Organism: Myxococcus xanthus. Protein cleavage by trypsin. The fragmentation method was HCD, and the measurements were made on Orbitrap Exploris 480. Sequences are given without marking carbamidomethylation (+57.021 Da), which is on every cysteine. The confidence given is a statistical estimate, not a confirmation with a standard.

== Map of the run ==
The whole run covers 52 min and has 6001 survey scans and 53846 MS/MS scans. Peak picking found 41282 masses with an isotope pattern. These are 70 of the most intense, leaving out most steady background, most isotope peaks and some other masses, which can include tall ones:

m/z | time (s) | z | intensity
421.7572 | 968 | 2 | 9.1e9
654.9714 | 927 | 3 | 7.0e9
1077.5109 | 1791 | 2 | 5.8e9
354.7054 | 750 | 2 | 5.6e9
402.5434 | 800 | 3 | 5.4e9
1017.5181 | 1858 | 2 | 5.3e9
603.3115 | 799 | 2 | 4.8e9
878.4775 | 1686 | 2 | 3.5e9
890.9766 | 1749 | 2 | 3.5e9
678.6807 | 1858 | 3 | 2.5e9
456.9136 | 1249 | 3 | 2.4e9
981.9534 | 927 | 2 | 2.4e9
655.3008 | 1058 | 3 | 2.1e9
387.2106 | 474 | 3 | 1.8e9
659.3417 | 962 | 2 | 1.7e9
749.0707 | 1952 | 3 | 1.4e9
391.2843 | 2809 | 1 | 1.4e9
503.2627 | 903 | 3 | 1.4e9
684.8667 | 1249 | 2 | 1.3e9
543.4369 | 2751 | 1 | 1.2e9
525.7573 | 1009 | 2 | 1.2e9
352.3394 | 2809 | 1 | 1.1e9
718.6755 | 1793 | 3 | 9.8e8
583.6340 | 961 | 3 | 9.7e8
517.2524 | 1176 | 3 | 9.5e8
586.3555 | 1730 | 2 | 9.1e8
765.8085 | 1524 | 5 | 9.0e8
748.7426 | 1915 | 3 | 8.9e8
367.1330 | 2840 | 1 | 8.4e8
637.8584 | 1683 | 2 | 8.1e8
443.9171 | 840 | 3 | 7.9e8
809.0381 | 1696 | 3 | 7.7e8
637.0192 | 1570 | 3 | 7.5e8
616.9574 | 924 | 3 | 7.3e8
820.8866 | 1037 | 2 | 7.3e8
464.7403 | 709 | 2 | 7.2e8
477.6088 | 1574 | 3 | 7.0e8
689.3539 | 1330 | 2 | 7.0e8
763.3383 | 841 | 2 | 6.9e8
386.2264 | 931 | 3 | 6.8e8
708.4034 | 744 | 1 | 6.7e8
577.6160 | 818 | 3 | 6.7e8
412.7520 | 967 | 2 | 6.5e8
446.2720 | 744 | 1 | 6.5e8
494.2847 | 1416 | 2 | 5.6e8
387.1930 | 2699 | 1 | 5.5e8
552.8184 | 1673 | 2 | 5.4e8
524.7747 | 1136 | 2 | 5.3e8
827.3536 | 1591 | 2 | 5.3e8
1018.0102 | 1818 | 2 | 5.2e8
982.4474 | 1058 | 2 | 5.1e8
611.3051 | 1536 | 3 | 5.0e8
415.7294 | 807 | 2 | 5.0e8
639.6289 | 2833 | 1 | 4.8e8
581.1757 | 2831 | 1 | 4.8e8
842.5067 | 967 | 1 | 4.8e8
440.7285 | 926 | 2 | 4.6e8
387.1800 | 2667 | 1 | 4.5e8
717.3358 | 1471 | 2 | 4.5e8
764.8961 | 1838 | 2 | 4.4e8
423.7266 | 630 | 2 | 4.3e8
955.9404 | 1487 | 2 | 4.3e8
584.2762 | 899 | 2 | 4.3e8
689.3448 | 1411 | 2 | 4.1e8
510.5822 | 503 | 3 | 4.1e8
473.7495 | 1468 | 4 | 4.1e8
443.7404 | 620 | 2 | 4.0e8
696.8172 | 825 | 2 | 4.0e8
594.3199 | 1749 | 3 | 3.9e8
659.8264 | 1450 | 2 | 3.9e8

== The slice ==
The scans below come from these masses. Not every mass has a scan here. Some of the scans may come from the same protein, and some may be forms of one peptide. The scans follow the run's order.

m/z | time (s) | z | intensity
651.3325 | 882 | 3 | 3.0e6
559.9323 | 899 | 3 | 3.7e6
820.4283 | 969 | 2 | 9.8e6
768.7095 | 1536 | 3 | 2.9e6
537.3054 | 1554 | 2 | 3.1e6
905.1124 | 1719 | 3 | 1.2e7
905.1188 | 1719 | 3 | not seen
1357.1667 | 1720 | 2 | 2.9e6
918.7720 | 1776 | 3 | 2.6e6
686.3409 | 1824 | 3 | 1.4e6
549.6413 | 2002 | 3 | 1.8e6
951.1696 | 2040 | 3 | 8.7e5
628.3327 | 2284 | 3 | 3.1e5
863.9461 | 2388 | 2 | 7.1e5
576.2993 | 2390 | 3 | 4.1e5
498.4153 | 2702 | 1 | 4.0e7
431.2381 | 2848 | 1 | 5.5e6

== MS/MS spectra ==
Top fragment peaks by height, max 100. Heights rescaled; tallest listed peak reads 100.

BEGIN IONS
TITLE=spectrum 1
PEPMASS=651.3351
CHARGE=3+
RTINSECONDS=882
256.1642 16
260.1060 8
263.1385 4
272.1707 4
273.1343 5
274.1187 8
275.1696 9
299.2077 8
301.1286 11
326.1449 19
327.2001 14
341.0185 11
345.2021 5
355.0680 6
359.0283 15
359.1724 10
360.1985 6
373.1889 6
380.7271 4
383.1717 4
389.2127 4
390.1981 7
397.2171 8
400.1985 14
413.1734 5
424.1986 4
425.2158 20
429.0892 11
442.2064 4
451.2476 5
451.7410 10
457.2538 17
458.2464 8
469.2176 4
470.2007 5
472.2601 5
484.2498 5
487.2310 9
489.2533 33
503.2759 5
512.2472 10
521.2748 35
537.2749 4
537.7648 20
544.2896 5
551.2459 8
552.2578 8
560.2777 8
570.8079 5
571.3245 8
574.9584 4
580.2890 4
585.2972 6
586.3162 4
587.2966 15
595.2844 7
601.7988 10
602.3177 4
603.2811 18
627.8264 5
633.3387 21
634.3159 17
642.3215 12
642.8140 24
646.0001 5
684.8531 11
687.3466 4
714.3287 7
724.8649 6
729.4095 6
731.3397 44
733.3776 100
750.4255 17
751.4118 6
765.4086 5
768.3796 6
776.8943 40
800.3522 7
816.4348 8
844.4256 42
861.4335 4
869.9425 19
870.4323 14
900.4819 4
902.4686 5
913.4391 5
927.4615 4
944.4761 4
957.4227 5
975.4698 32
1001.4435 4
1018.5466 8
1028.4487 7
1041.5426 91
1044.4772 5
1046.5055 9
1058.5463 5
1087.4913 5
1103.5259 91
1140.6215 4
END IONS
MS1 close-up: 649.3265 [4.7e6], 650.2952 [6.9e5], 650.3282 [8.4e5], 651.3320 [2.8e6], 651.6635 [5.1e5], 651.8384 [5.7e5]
Best hit: VNWSPNNVPQSGSKPQGR, 0.90
What each peak is: 326.14 = int(PNN), 360.20 = y3, 383.17 = b3-NH3, 400.20 = b3, 425.22 = int(PNNV), 457.25 = y4, 469.22 = b4-H2O, 470.20 = b4-NH3, 487.23 = b4, 521.27 = y10²⁺, 570.81 = y11²⁺, 580.29 = y16³⁺, 585.30 = int(PQSGSK), 627.83 = y12²⁺, 684.85 = y13²⁺, 724.86 = y14-NH3²⁺, 729.41 = y7, 733.38 = y14²⁺, 768.38 = y15-NH3²⁺, 776.89 = y15²⁺, 816.43 = y8, 861.43 = y16-NH3²⁺, 869.94 = y16²⁺, 927.46 = y9-NH3, 944.48 = y9, 1041.54 = y10, 1140.62 = y11

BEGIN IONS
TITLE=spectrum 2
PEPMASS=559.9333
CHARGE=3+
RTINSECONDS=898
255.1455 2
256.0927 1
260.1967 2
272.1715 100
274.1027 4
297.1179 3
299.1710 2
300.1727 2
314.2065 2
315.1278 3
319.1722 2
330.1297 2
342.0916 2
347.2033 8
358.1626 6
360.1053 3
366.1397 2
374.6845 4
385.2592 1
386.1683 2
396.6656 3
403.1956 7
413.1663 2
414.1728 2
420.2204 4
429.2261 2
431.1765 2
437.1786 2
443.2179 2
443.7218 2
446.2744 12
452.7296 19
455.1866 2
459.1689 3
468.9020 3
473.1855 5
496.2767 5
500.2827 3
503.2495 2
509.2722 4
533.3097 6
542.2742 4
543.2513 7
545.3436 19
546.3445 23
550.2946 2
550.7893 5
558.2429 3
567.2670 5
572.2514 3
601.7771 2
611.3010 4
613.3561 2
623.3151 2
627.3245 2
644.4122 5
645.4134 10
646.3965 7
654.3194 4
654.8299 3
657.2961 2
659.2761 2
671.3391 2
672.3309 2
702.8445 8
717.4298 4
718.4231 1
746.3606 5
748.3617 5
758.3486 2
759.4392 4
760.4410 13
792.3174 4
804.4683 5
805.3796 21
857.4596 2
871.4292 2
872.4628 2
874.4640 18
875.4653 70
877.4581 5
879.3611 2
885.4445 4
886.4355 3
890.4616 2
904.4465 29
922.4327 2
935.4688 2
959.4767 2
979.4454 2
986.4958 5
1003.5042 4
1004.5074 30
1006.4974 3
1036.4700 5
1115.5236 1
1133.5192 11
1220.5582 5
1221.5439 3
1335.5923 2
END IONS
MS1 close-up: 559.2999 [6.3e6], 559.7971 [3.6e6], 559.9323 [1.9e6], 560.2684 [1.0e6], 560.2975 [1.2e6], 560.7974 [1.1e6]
Best hit: ADSPGGPHSSGDILDPR, 0.99
What each peak is: 255.15 = y2-NH3, 256.09 = b3-H2O, 272.17 = y2, 274.10 = b3, 468.90 = y14³⁺, 500.28 = y4, 654.32 = y13²⁺, 702.84 = y14²⁺, 746.36 = y15²⁺, 959.48 = y9
Likely also present: IEDDVVVTAR, charge 2, m/z 558.80; its peaks: 347.20 = y3, 358.16 = b3, 446.27 = y4, 473.19 = b4, 572.25 = b5, 644.41 = y6, 759.44 = y7, 874.46 = y8, 1003.50 = y9

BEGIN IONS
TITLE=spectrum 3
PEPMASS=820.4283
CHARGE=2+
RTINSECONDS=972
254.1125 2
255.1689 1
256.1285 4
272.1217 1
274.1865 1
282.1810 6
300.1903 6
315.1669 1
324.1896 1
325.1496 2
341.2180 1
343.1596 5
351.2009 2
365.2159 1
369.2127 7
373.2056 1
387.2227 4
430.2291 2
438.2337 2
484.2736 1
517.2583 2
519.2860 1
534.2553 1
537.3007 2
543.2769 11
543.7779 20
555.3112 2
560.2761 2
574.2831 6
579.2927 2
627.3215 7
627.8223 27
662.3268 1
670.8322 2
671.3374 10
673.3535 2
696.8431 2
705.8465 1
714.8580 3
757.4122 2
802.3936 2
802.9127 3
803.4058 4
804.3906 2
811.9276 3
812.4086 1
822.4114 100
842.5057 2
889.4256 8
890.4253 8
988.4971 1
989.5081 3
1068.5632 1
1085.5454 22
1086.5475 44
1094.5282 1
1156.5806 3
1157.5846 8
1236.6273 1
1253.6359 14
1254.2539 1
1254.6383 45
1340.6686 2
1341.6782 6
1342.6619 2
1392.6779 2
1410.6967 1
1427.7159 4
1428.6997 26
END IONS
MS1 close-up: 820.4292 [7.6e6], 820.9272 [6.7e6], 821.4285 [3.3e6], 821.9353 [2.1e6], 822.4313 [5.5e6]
Best hit: LVSSPAPVSEVGSGPEK, 0.99
What each peak is: 254.11 = int(SSP-H2O), 256.13 = int(SPA), 272.12 = int(SSP), 282.18 = b3-H2O, 300.19 = b3, 343.16 = int(SSPA), 365.22 = int(PAPV), 369.21 = b4-H2O, 373.21 = y3, 387.22 = b4, 430.23 = y4, 484.27 = b5, 517.26 = y5, 537.30 = b6-H2O, 543.28 = y11²⁺, 555.31 = b6, 574.28 = y6, 627.32 = y13²⁺, 662.33 = y14-NH3²⁺, 670.83 = y14²⁺, 673.35 = y7, 705.85 = y15-NH3²⁺, 802.39 = y8, 889.43 = y9, 890.43 = y9 isotope, 988.50 = y10, 1085.55 = y11, 1156.58 = y12, 1253.64 = y13, 1340.67 = y14, 1427.72 = y15

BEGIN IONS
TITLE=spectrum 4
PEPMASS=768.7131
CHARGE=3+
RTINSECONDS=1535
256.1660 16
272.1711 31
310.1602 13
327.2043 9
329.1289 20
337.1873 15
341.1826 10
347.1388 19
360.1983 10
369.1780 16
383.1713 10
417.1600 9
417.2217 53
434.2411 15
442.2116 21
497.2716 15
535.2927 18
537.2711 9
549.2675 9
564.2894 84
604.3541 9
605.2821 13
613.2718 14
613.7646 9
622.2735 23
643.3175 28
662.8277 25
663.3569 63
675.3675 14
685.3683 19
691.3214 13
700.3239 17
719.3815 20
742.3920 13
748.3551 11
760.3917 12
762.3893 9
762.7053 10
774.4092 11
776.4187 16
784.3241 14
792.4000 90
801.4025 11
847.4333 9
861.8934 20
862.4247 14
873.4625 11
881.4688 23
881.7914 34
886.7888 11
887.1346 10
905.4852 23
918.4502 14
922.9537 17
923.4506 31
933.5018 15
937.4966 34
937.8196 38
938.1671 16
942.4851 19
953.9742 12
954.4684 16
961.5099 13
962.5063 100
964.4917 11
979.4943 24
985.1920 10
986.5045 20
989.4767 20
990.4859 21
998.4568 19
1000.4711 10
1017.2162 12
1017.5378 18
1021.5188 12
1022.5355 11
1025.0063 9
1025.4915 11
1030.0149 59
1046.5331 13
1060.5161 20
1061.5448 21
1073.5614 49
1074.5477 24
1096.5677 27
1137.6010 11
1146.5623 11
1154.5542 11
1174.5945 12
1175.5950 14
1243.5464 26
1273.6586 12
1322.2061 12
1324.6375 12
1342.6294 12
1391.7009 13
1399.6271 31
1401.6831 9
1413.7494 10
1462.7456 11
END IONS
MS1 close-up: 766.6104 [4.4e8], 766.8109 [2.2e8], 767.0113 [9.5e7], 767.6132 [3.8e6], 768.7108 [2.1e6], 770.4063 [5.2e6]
Best hit: NMTLSASHASQDVGIEVFGQGR, 0.90
What each peak is: 329.13 = b3-H2O, 347.14 = b3, 360.20 = y3, 383.17 = int(SASH), 417.22 = y4, 442.21 = b4-H2O, 564.29 = y5, 613.27 = b12-H2O²⁺, 613.76 = b12-NH3²⁺, 622.27 = b12²⁺, 663.36 = y6, 691.32 = b14-H2O²⁺, 700.32 = b14²⁺, 748.36 = b15-NH3²⁺, 762.71 = precursor-H2O³⁺, 792.40 = y7, 905.49 = y8, 922.95 = y18²⁺, 923.45 = y18²⁺ isotope, 962.51 = y9, 979.49 = y19²⁺, 1021.52 = y20-NH3²⁺, 1030.01 = y20²⁺, 1243.55 = b12, 1391.70 = y13, 1399.63 = b14, 1462.75 = y14

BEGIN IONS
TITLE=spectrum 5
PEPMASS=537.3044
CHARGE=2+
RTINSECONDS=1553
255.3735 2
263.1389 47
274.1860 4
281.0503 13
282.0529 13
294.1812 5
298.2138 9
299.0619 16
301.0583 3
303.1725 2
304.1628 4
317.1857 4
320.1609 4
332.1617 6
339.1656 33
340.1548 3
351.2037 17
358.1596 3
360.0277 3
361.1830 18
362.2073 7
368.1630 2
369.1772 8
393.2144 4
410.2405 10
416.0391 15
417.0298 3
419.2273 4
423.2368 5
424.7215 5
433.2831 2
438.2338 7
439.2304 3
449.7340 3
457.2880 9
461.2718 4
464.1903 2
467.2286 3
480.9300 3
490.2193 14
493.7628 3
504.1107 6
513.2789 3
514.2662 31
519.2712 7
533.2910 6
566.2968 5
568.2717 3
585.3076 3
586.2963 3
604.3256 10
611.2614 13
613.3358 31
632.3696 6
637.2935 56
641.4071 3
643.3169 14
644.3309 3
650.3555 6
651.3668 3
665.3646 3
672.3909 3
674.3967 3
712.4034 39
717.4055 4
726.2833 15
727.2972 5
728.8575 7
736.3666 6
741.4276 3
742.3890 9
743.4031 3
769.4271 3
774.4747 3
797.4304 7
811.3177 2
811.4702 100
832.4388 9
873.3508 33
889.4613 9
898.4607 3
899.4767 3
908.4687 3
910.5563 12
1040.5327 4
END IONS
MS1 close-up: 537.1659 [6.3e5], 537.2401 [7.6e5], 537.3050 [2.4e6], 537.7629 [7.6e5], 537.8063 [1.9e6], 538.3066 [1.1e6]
Best hit: YVVVVYGFK, 0.99
What each peak is: 263.14 = b2, 294.18 = y2, 298.21 = int(VVV), 320.16 = int(VYG), 351.20 = y3, 362.21 = b3, 368.16 = int(YGF), 419.23 = int(VVYG), 433.28 = a4, 461.27 = b4, 467.23 = int(VYGF), 514.27 = y4, 613.34 = y5, 712.40 = y6, 811.47 = y7
Likely also present: RLGEELAEAALPGRK, charge 3, m/z 537.31; its peaks: 457.29 = y4, 641.41 = y6, 898.46 = b8, 1040.53 = b10

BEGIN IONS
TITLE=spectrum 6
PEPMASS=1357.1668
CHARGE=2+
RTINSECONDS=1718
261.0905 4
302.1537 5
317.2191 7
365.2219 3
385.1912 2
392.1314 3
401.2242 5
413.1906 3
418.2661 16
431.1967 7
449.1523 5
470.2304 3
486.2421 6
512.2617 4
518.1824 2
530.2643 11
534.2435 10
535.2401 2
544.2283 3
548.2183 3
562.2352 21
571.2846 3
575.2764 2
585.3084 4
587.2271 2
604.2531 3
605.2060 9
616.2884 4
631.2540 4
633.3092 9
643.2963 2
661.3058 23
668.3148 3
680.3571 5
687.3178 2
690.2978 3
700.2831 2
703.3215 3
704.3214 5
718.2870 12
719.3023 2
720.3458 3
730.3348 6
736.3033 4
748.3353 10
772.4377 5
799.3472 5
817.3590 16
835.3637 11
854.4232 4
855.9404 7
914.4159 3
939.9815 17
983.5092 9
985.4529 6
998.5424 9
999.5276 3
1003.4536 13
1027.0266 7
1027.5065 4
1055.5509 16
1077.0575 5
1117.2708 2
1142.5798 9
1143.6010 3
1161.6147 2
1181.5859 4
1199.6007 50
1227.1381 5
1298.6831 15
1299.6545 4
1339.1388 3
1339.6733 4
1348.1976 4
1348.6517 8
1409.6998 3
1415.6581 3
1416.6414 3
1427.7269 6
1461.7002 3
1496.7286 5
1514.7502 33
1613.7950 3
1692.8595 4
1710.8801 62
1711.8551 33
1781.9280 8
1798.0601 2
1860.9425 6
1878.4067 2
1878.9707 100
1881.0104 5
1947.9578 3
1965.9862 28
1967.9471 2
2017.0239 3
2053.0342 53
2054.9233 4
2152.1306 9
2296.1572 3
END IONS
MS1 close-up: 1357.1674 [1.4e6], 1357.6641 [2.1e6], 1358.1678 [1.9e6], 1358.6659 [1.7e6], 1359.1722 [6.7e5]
Best hit: MEMGLVSSPAPVSEVGSGPEK(+226.08)TIGK, 0.90
What each peak is: 261.09 = b2, 302.15 = int(MGL), 317.22 = y3, 365.22 = int(PAPV), 392.13 = b3, 401.22 = int(MGLV), 418.27 = y4, 431.20 = int(EMGL), 449.15 = b4, 534.24 = a5, 544.23 = b5-H2O, 562.24 = b5, 633.31 = a6, 643.30 = b6-H2O, 661.31 = b6, 720.35 = a7, 730.33 = b7-H2O, 748.34 = b7, 772.44 = y5, 817.36 = b8-H2O, 835.36 = b8, 855.94 = y15²⁺, 914.42 = b9-H2O, 939.98 = y17²⁺, 983.51 = y18²⁺, 985.45 = b10-H2O, 998.54 = y7, 1003.45 = b10, 1027.03 = y19²⁺, 1055.55 = y8, 1142.58 = y9, 1161.61 = y22²⁺, 1181.59 = b12-H2O, 1199.60 = b12, 1227.14 = y23²⁺, 1298.68 = y11, 1348.65 = precursor-NH3²⁺, 1409.70 = y12-H2O, 1415.66 = b14, 1427.73 = y12, 1496.73 = b15-H2O, 1514.75 = b15, 1613.80 = y14, 1692.86 = y15-H2O, 1710.88 = y15, 1781.93 = y16, 1860.94 = y17-H2O, 1878.97 = y17, 1947.96 = y18-H2O, 1965.99 = y18, 2053.03 = y19, 2152.13 = y20

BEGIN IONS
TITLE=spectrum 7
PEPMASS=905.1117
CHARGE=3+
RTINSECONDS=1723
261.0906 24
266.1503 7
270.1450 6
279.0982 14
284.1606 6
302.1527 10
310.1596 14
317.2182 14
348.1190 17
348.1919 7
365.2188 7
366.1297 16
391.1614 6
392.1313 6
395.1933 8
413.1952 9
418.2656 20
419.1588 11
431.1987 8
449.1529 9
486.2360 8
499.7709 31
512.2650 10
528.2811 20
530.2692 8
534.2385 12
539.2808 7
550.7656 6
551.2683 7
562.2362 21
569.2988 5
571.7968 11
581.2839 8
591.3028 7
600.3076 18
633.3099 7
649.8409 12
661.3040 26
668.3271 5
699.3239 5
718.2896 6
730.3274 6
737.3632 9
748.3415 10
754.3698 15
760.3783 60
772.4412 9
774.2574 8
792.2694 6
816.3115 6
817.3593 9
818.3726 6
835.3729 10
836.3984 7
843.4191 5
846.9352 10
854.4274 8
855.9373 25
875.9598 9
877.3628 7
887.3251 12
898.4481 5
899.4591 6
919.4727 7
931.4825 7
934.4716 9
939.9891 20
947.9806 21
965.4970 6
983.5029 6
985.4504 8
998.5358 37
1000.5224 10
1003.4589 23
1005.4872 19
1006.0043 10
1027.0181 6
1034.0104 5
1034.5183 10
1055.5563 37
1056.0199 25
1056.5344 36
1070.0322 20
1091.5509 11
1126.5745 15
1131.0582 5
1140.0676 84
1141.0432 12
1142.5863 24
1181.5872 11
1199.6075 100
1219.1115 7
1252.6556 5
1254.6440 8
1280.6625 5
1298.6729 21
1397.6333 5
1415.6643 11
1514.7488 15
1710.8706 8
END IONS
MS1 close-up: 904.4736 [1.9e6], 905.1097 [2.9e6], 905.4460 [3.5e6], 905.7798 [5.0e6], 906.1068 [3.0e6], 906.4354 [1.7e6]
The same neutral mass as scan 6, in a different charge state and at about the same time. Shared peaks include that scan's y8, y9, y11, y15, y15²⁺, y17²⁺, y18²⁺ and y19²⁺.
Best hit: MEMGLVSSPAPVSEVGSGPEK(+226.08)TIGK, 0.90
What each peak is: 261.09 = b2, 266.15 = int(PAP), 284.16 = int(PVS), 302.15 = int(MGL), 317.22 = y3, 365.22 = int(PAPV), 392.13 = b3, 418.27 = y4, 431.20 = int(EMGL), 449.15 = b4, 499.77 = y7²⁺, 528.28 = y8²⁺, 534.24 = a5, 562.24 = b5, 571.80 = y9²⁺, 591.30 = y10-H2O²⁺, 600.31 = y10²⁺, 633.31 = a6, 649.84 = y11²⁺, 661.30 = b6, 730.33 = b7-H2O, 748.34 = b7, 772.44 = y5, 817.36 = b8-H2O, 835.37 = b8, 846.94 = y15-H2O²⁺, 855.94 = y15²⁺, 939.99 = y17²⁺, 983.50 = y18²⁺, 985.45 = b10-H2O, 998.54 = y7, 1003.46 = b10, 1027.02 = y19²⁺, 1055.56 = y8, 1142.59 = y9, 1199.61 = y10, 1280.66 = y11-H2O, 1298.67 = y11, 1397.63 = b14-H2O, 1415.66 = b14, 1710.87 = y15

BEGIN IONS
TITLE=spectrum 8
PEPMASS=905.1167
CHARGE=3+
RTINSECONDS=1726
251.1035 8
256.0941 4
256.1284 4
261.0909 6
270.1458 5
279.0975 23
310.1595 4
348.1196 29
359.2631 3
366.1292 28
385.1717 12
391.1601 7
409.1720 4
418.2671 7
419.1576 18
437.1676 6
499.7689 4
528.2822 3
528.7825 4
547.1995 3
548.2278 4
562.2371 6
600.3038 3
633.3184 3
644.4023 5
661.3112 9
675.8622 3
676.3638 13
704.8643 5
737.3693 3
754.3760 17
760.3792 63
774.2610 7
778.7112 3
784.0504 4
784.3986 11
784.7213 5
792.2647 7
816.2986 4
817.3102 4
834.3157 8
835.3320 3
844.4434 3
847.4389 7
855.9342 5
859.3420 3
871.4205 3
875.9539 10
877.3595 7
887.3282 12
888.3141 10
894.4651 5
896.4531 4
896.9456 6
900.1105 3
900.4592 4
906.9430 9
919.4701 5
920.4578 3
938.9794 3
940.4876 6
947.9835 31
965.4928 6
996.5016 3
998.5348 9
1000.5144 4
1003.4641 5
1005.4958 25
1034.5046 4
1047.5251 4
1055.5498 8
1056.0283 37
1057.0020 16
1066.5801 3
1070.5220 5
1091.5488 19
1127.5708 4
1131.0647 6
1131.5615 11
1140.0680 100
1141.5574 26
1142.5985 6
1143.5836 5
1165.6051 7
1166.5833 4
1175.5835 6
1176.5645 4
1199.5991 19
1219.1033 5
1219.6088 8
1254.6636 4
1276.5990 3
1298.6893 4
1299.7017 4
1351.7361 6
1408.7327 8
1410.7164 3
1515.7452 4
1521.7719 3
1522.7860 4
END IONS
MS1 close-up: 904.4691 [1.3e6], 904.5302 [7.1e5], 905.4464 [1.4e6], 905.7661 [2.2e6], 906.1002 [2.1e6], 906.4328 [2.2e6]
Best hit: MEMGLVSSPAPVSEVGSGPEKTIGK(+226.08), 0.20; or MEMGLVSSPAPVSEVGSGPEK(+226.08)TIGK, 0.20; or other, 0.60
The fragments leave the site open.
What each peak is (first sequence): 261.09 = b2, 499.77 = y7²⁺, 528.28 = y8²⁺, 562.24 = b5, 600.30 = y10²⁺, 661.31 = b6, 847.44 = y15-NH3²⁺, 855.93 = y15²⁺, 998.53 = y7, 1003.46 = b10, 1055.55 = y8, 1142.60 = y9, 1199.60 = b12, 1298.69 = y11, 1299.70 = y11 isotope, 1410.72 = y12-NH3

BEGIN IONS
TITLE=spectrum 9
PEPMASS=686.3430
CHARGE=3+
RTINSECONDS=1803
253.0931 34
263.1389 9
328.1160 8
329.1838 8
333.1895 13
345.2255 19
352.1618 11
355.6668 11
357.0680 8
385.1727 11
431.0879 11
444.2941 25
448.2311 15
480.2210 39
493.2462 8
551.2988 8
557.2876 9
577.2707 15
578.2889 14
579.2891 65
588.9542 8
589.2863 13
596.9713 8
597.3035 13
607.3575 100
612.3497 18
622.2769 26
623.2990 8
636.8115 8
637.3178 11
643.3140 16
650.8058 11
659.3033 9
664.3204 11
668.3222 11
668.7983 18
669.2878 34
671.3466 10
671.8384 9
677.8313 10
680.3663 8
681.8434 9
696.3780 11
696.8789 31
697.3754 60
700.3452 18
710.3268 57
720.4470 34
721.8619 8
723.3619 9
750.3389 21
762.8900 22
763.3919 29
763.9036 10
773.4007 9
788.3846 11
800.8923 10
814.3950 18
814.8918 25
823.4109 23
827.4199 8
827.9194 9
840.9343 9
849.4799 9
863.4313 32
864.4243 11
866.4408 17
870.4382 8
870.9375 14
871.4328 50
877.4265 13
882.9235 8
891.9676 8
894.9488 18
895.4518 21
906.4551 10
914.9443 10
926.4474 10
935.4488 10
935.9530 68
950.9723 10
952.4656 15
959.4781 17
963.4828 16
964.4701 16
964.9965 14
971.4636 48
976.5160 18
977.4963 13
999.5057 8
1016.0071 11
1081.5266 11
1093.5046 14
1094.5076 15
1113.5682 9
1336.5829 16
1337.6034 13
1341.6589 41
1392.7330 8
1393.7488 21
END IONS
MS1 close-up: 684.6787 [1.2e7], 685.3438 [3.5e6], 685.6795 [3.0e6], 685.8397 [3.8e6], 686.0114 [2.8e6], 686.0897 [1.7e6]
Best hit: IGTSHFSFSENEIYVLGR isolated at M+1, 0.99
What each peak is: 345.23 = y3, 444.29 = y4, 607.36 = y5, 643.31 = b6, 668.80 = b12²⁺, 720.45 = y6, 849.48 = y7, 877.43 = b8, 964.47 = b9, 1093.50 = b10, 1094.51 = b10 isotope, 1336.58 = b12

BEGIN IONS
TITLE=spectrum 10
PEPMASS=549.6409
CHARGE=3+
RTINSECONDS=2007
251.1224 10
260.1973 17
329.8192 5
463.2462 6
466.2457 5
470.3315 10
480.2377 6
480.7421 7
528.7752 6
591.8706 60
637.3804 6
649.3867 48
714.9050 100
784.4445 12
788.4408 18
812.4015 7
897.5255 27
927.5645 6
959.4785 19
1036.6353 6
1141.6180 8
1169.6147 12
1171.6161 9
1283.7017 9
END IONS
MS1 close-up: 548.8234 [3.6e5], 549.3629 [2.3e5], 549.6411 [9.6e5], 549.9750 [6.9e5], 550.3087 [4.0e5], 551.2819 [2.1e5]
Best hit: AFMDVRPVNFPLLK, 0.99
What each peak is: 260.20 = y2, 470.33 = y4, 591.87 = y10²⁺, 649.39 = y11²⁺, 714.91 = y12²⁺, 788.44 = y13²⁺, 927.56 = y8

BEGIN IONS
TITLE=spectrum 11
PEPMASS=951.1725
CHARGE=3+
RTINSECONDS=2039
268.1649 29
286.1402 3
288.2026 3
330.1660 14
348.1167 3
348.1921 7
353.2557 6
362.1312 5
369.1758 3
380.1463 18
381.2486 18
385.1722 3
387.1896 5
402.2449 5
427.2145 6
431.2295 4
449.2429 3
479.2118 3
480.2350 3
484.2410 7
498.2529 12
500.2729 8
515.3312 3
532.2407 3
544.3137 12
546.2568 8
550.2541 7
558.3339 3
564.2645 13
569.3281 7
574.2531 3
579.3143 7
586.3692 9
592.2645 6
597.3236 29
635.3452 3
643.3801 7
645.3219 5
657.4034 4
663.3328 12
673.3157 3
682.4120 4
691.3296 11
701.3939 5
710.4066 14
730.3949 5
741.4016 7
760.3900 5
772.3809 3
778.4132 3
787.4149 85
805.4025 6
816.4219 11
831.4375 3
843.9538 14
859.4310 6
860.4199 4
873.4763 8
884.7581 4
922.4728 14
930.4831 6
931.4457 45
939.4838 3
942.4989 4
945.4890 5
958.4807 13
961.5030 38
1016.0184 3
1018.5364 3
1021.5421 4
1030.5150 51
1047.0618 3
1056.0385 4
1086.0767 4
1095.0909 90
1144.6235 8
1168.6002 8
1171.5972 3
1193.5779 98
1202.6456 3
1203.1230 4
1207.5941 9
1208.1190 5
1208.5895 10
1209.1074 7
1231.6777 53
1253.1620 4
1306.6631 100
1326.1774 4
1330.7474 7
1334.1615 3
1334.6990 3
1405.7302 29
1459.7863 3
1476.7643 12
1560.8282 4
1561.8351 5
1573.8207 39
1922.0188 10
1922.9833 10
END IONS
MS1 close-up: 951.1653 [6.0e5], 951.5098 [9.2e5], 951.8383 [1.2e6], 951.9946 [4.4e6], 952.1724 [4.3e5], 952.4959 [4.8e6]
Best hit: AIYTDVPGIPYTTEVPLVGGLDYNKR, 0.90
What each peak is: 268.16 = int(PGI), 286.14 = int(GLD), 330.17 = int(TEV), 348.19 = b3, 362.13 = int(YTD-H2O), 369.18 = int(DVPG), 380.15 = int(YTD), 431.23 = b4-H2O, 449.24 = b4, 479.21 = int(YTDV), 546.26 = b5-H2O, 564.26 = b5, 592.26 = int(PYTTE), 645.32 = b6-H2O, 663.33 = b6, 691.33 = int(PYTTEV), 730.39 = y13²⁺, 760.39 = b7, 831.44 = y15²⁺, 922.47 = y8, 930.48 = b9, 945.49 = precursor-NH3³⁺, 961.50 = y17²⁺, 1021.54 = y9, 1086.08 = y20-H2O²⁺, 1095.09 = y20²⁺, 1144.62 = y21²⁺, 1231.68 = y11, 1330.75 = y12, 1334.16 = y24²⁺, 1459.79 = y13, 1560.83 = y14, 1561.84 = y14 isotope, 1922.02 = y17

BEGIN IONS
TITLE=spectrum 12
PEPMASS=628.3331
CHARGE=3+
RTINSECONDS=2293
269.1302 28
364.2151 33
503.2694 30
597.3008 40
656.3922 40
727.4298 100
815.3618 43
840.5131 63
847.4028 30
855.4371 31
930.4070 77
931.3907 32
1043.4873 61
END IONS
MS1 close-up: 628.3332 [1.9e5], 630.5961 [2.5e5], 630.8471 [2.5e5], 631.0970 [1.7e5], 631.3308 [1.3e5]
Best hit: RIAAPFAILDSMYTASR, 0.90
What each peak is: 364.22 = b7²⁺, 597.30 = y5, 656.39 = b6, 727.43 = b7, 840.51 = b8, 855.44 = y16-NH3²⁺, 930.41 = y8, 1043.49 = y9

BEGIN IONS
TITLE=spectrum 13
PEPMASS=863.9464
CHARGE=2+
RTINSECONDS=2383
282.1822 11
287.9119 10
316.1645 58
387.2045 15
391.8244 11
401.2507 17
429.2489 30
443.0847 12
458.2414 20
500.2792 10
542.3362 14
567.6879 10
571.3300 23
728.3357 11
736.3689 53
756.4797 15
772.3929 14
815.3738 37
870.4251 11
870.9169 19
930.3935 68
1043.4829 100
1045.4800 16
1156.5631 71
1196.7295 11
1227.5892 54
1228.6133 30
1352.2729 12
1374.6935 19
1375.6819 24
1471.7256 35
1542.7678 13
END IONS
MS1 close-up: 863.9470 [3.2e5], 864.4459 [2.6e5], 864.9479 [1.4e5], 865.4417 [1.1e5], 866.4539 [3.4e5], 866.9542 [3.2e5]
Compared with scan 12, this peptide measures about 156.10 Da lighter. The peaks in common include that scan's y8 and y9. Moved by the same mass: that scan's b7 to 571.33 (b6 here).
Best hit: IAAPFAILDSMYTASR, 0.99
What each peak is: 316.16 = y3-NH3, 387.20 = int(AAPF), 429.25 = int(PFAI), 500.28 = b5, 542.34 = int(PFAIL), 571.33 = b6, 728.34 = y6, 736.37 = y13²⁺, 815.37 = y7, 930.39 = y8, 1043.48 = y9, 1156.56 = y10, 1227.59 = y11, 1374.69 = y12, 1471.73 = y13, 1542.77 = y14

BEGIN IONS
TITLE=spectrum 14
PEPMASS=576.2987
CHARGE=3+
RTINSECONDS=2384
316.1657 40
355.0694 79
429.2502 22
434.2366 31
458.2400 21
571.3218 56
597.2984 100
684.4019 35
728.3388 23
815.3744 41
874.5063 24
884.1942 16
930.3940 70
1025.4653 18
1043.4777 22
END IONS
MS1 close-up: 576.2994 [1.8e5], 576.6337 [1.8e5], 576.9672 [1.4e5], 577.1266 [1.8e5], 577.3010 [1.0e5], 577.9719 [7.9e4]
Same neutral mass as scan 13, at another charge and at about the same time. Shared peaks include that scan's b6, y6, y7, y8 and y9.
Best hit: IAAPFAILDSMYTASR, 0.90
What each peak is: 316.17 = y3-NH3, 429.25 = int(PFAI), 434.24 = y4, 571.32 = b6, 597.30 = y5, 684.40 = b7, 728.34 = y6, 815.37 = y7, 930.39 = y8, 1025.47 = y9-H2O, 1043.48 = y9

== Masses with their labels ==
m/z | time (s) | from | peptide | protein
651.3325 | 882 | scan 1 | VNWSPNNVPQSGSKPQGR | Lipoprotein (Q1DA25)
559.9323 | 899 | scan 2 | ADSPGGPHSSGDILDPR | Lipoprotein (Q1DA25)
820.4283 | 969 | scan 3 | LVSSPAPVSEVGSGPEK | PspA/IM30 family protein (A0A7Y4HL97)
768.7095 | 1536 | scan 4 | NMTLSASHASQDVGIEVFGQGR | Lipoprotein (Q1DA25)
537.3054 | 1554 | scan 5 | YVVVVYGFK | Lipoprotein (Q1DA25)
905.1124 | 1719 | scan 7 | MEMGLVSSPAPVSEVGSGPEK(+226.08)TIGK | PspA/IM30 family protein (A0A7Y4HL97)
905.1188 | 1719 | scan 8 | MEMGLVSSPAPVSEVGSGPEKTIGK(+226.08) (only a guess) | PspA/IM30 family protein (A0A7Y4HL97), if the peptide is right
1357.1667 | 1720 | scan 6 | MEMGLVSSPAPVSEVGSGPEK(+226.08)TIGK | PspA/IM30 family protein (A0A7Y4HL97)
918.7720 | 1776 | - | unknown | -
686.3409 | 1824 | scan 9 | IGTSHFSFSENEIYVLGR isolated at M+1 | Lipoprotein (Q1DA25)
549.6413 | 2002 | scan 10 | AFMDVRPVNFPLLK | Lipoprotein (Q1DA25)
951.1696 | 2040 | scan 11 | AIYTDVPGIPYTTEVPLVGGLDYNKR | Lipoprotein (Q1DA25)
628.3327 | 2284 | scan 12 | RIAAPFAILDSMYTASR | Lipoprotein (Q1DA25)
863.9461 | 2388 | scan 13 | IAAPFAILDSMYTASR | Lipoprotein (Q1DA25)
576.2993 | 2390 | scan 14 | IAAPFAILDSMYTASR | Lipoprotein (Q1DA25)
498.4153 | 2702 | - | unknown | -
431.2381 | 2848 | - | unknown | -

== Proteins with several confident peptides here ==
- Scans 1, 2, 4, 5, 9, 10, 11, 12, 13 and 14: 9 peptides of Lipoprotein (MXAN_2277, Q1DA25). These scans cover residues 183-249, 277-293, 437-462, 476-497 and 522-530 of its 547 residues.
- Scans 3, 6 and 7: 2 peptides of PspA/IM30 family protein (HNV28_16250, A0A7Y4HL97). These scans cover residues 216-240 of its 245 residues. Scan 8 may belong here too.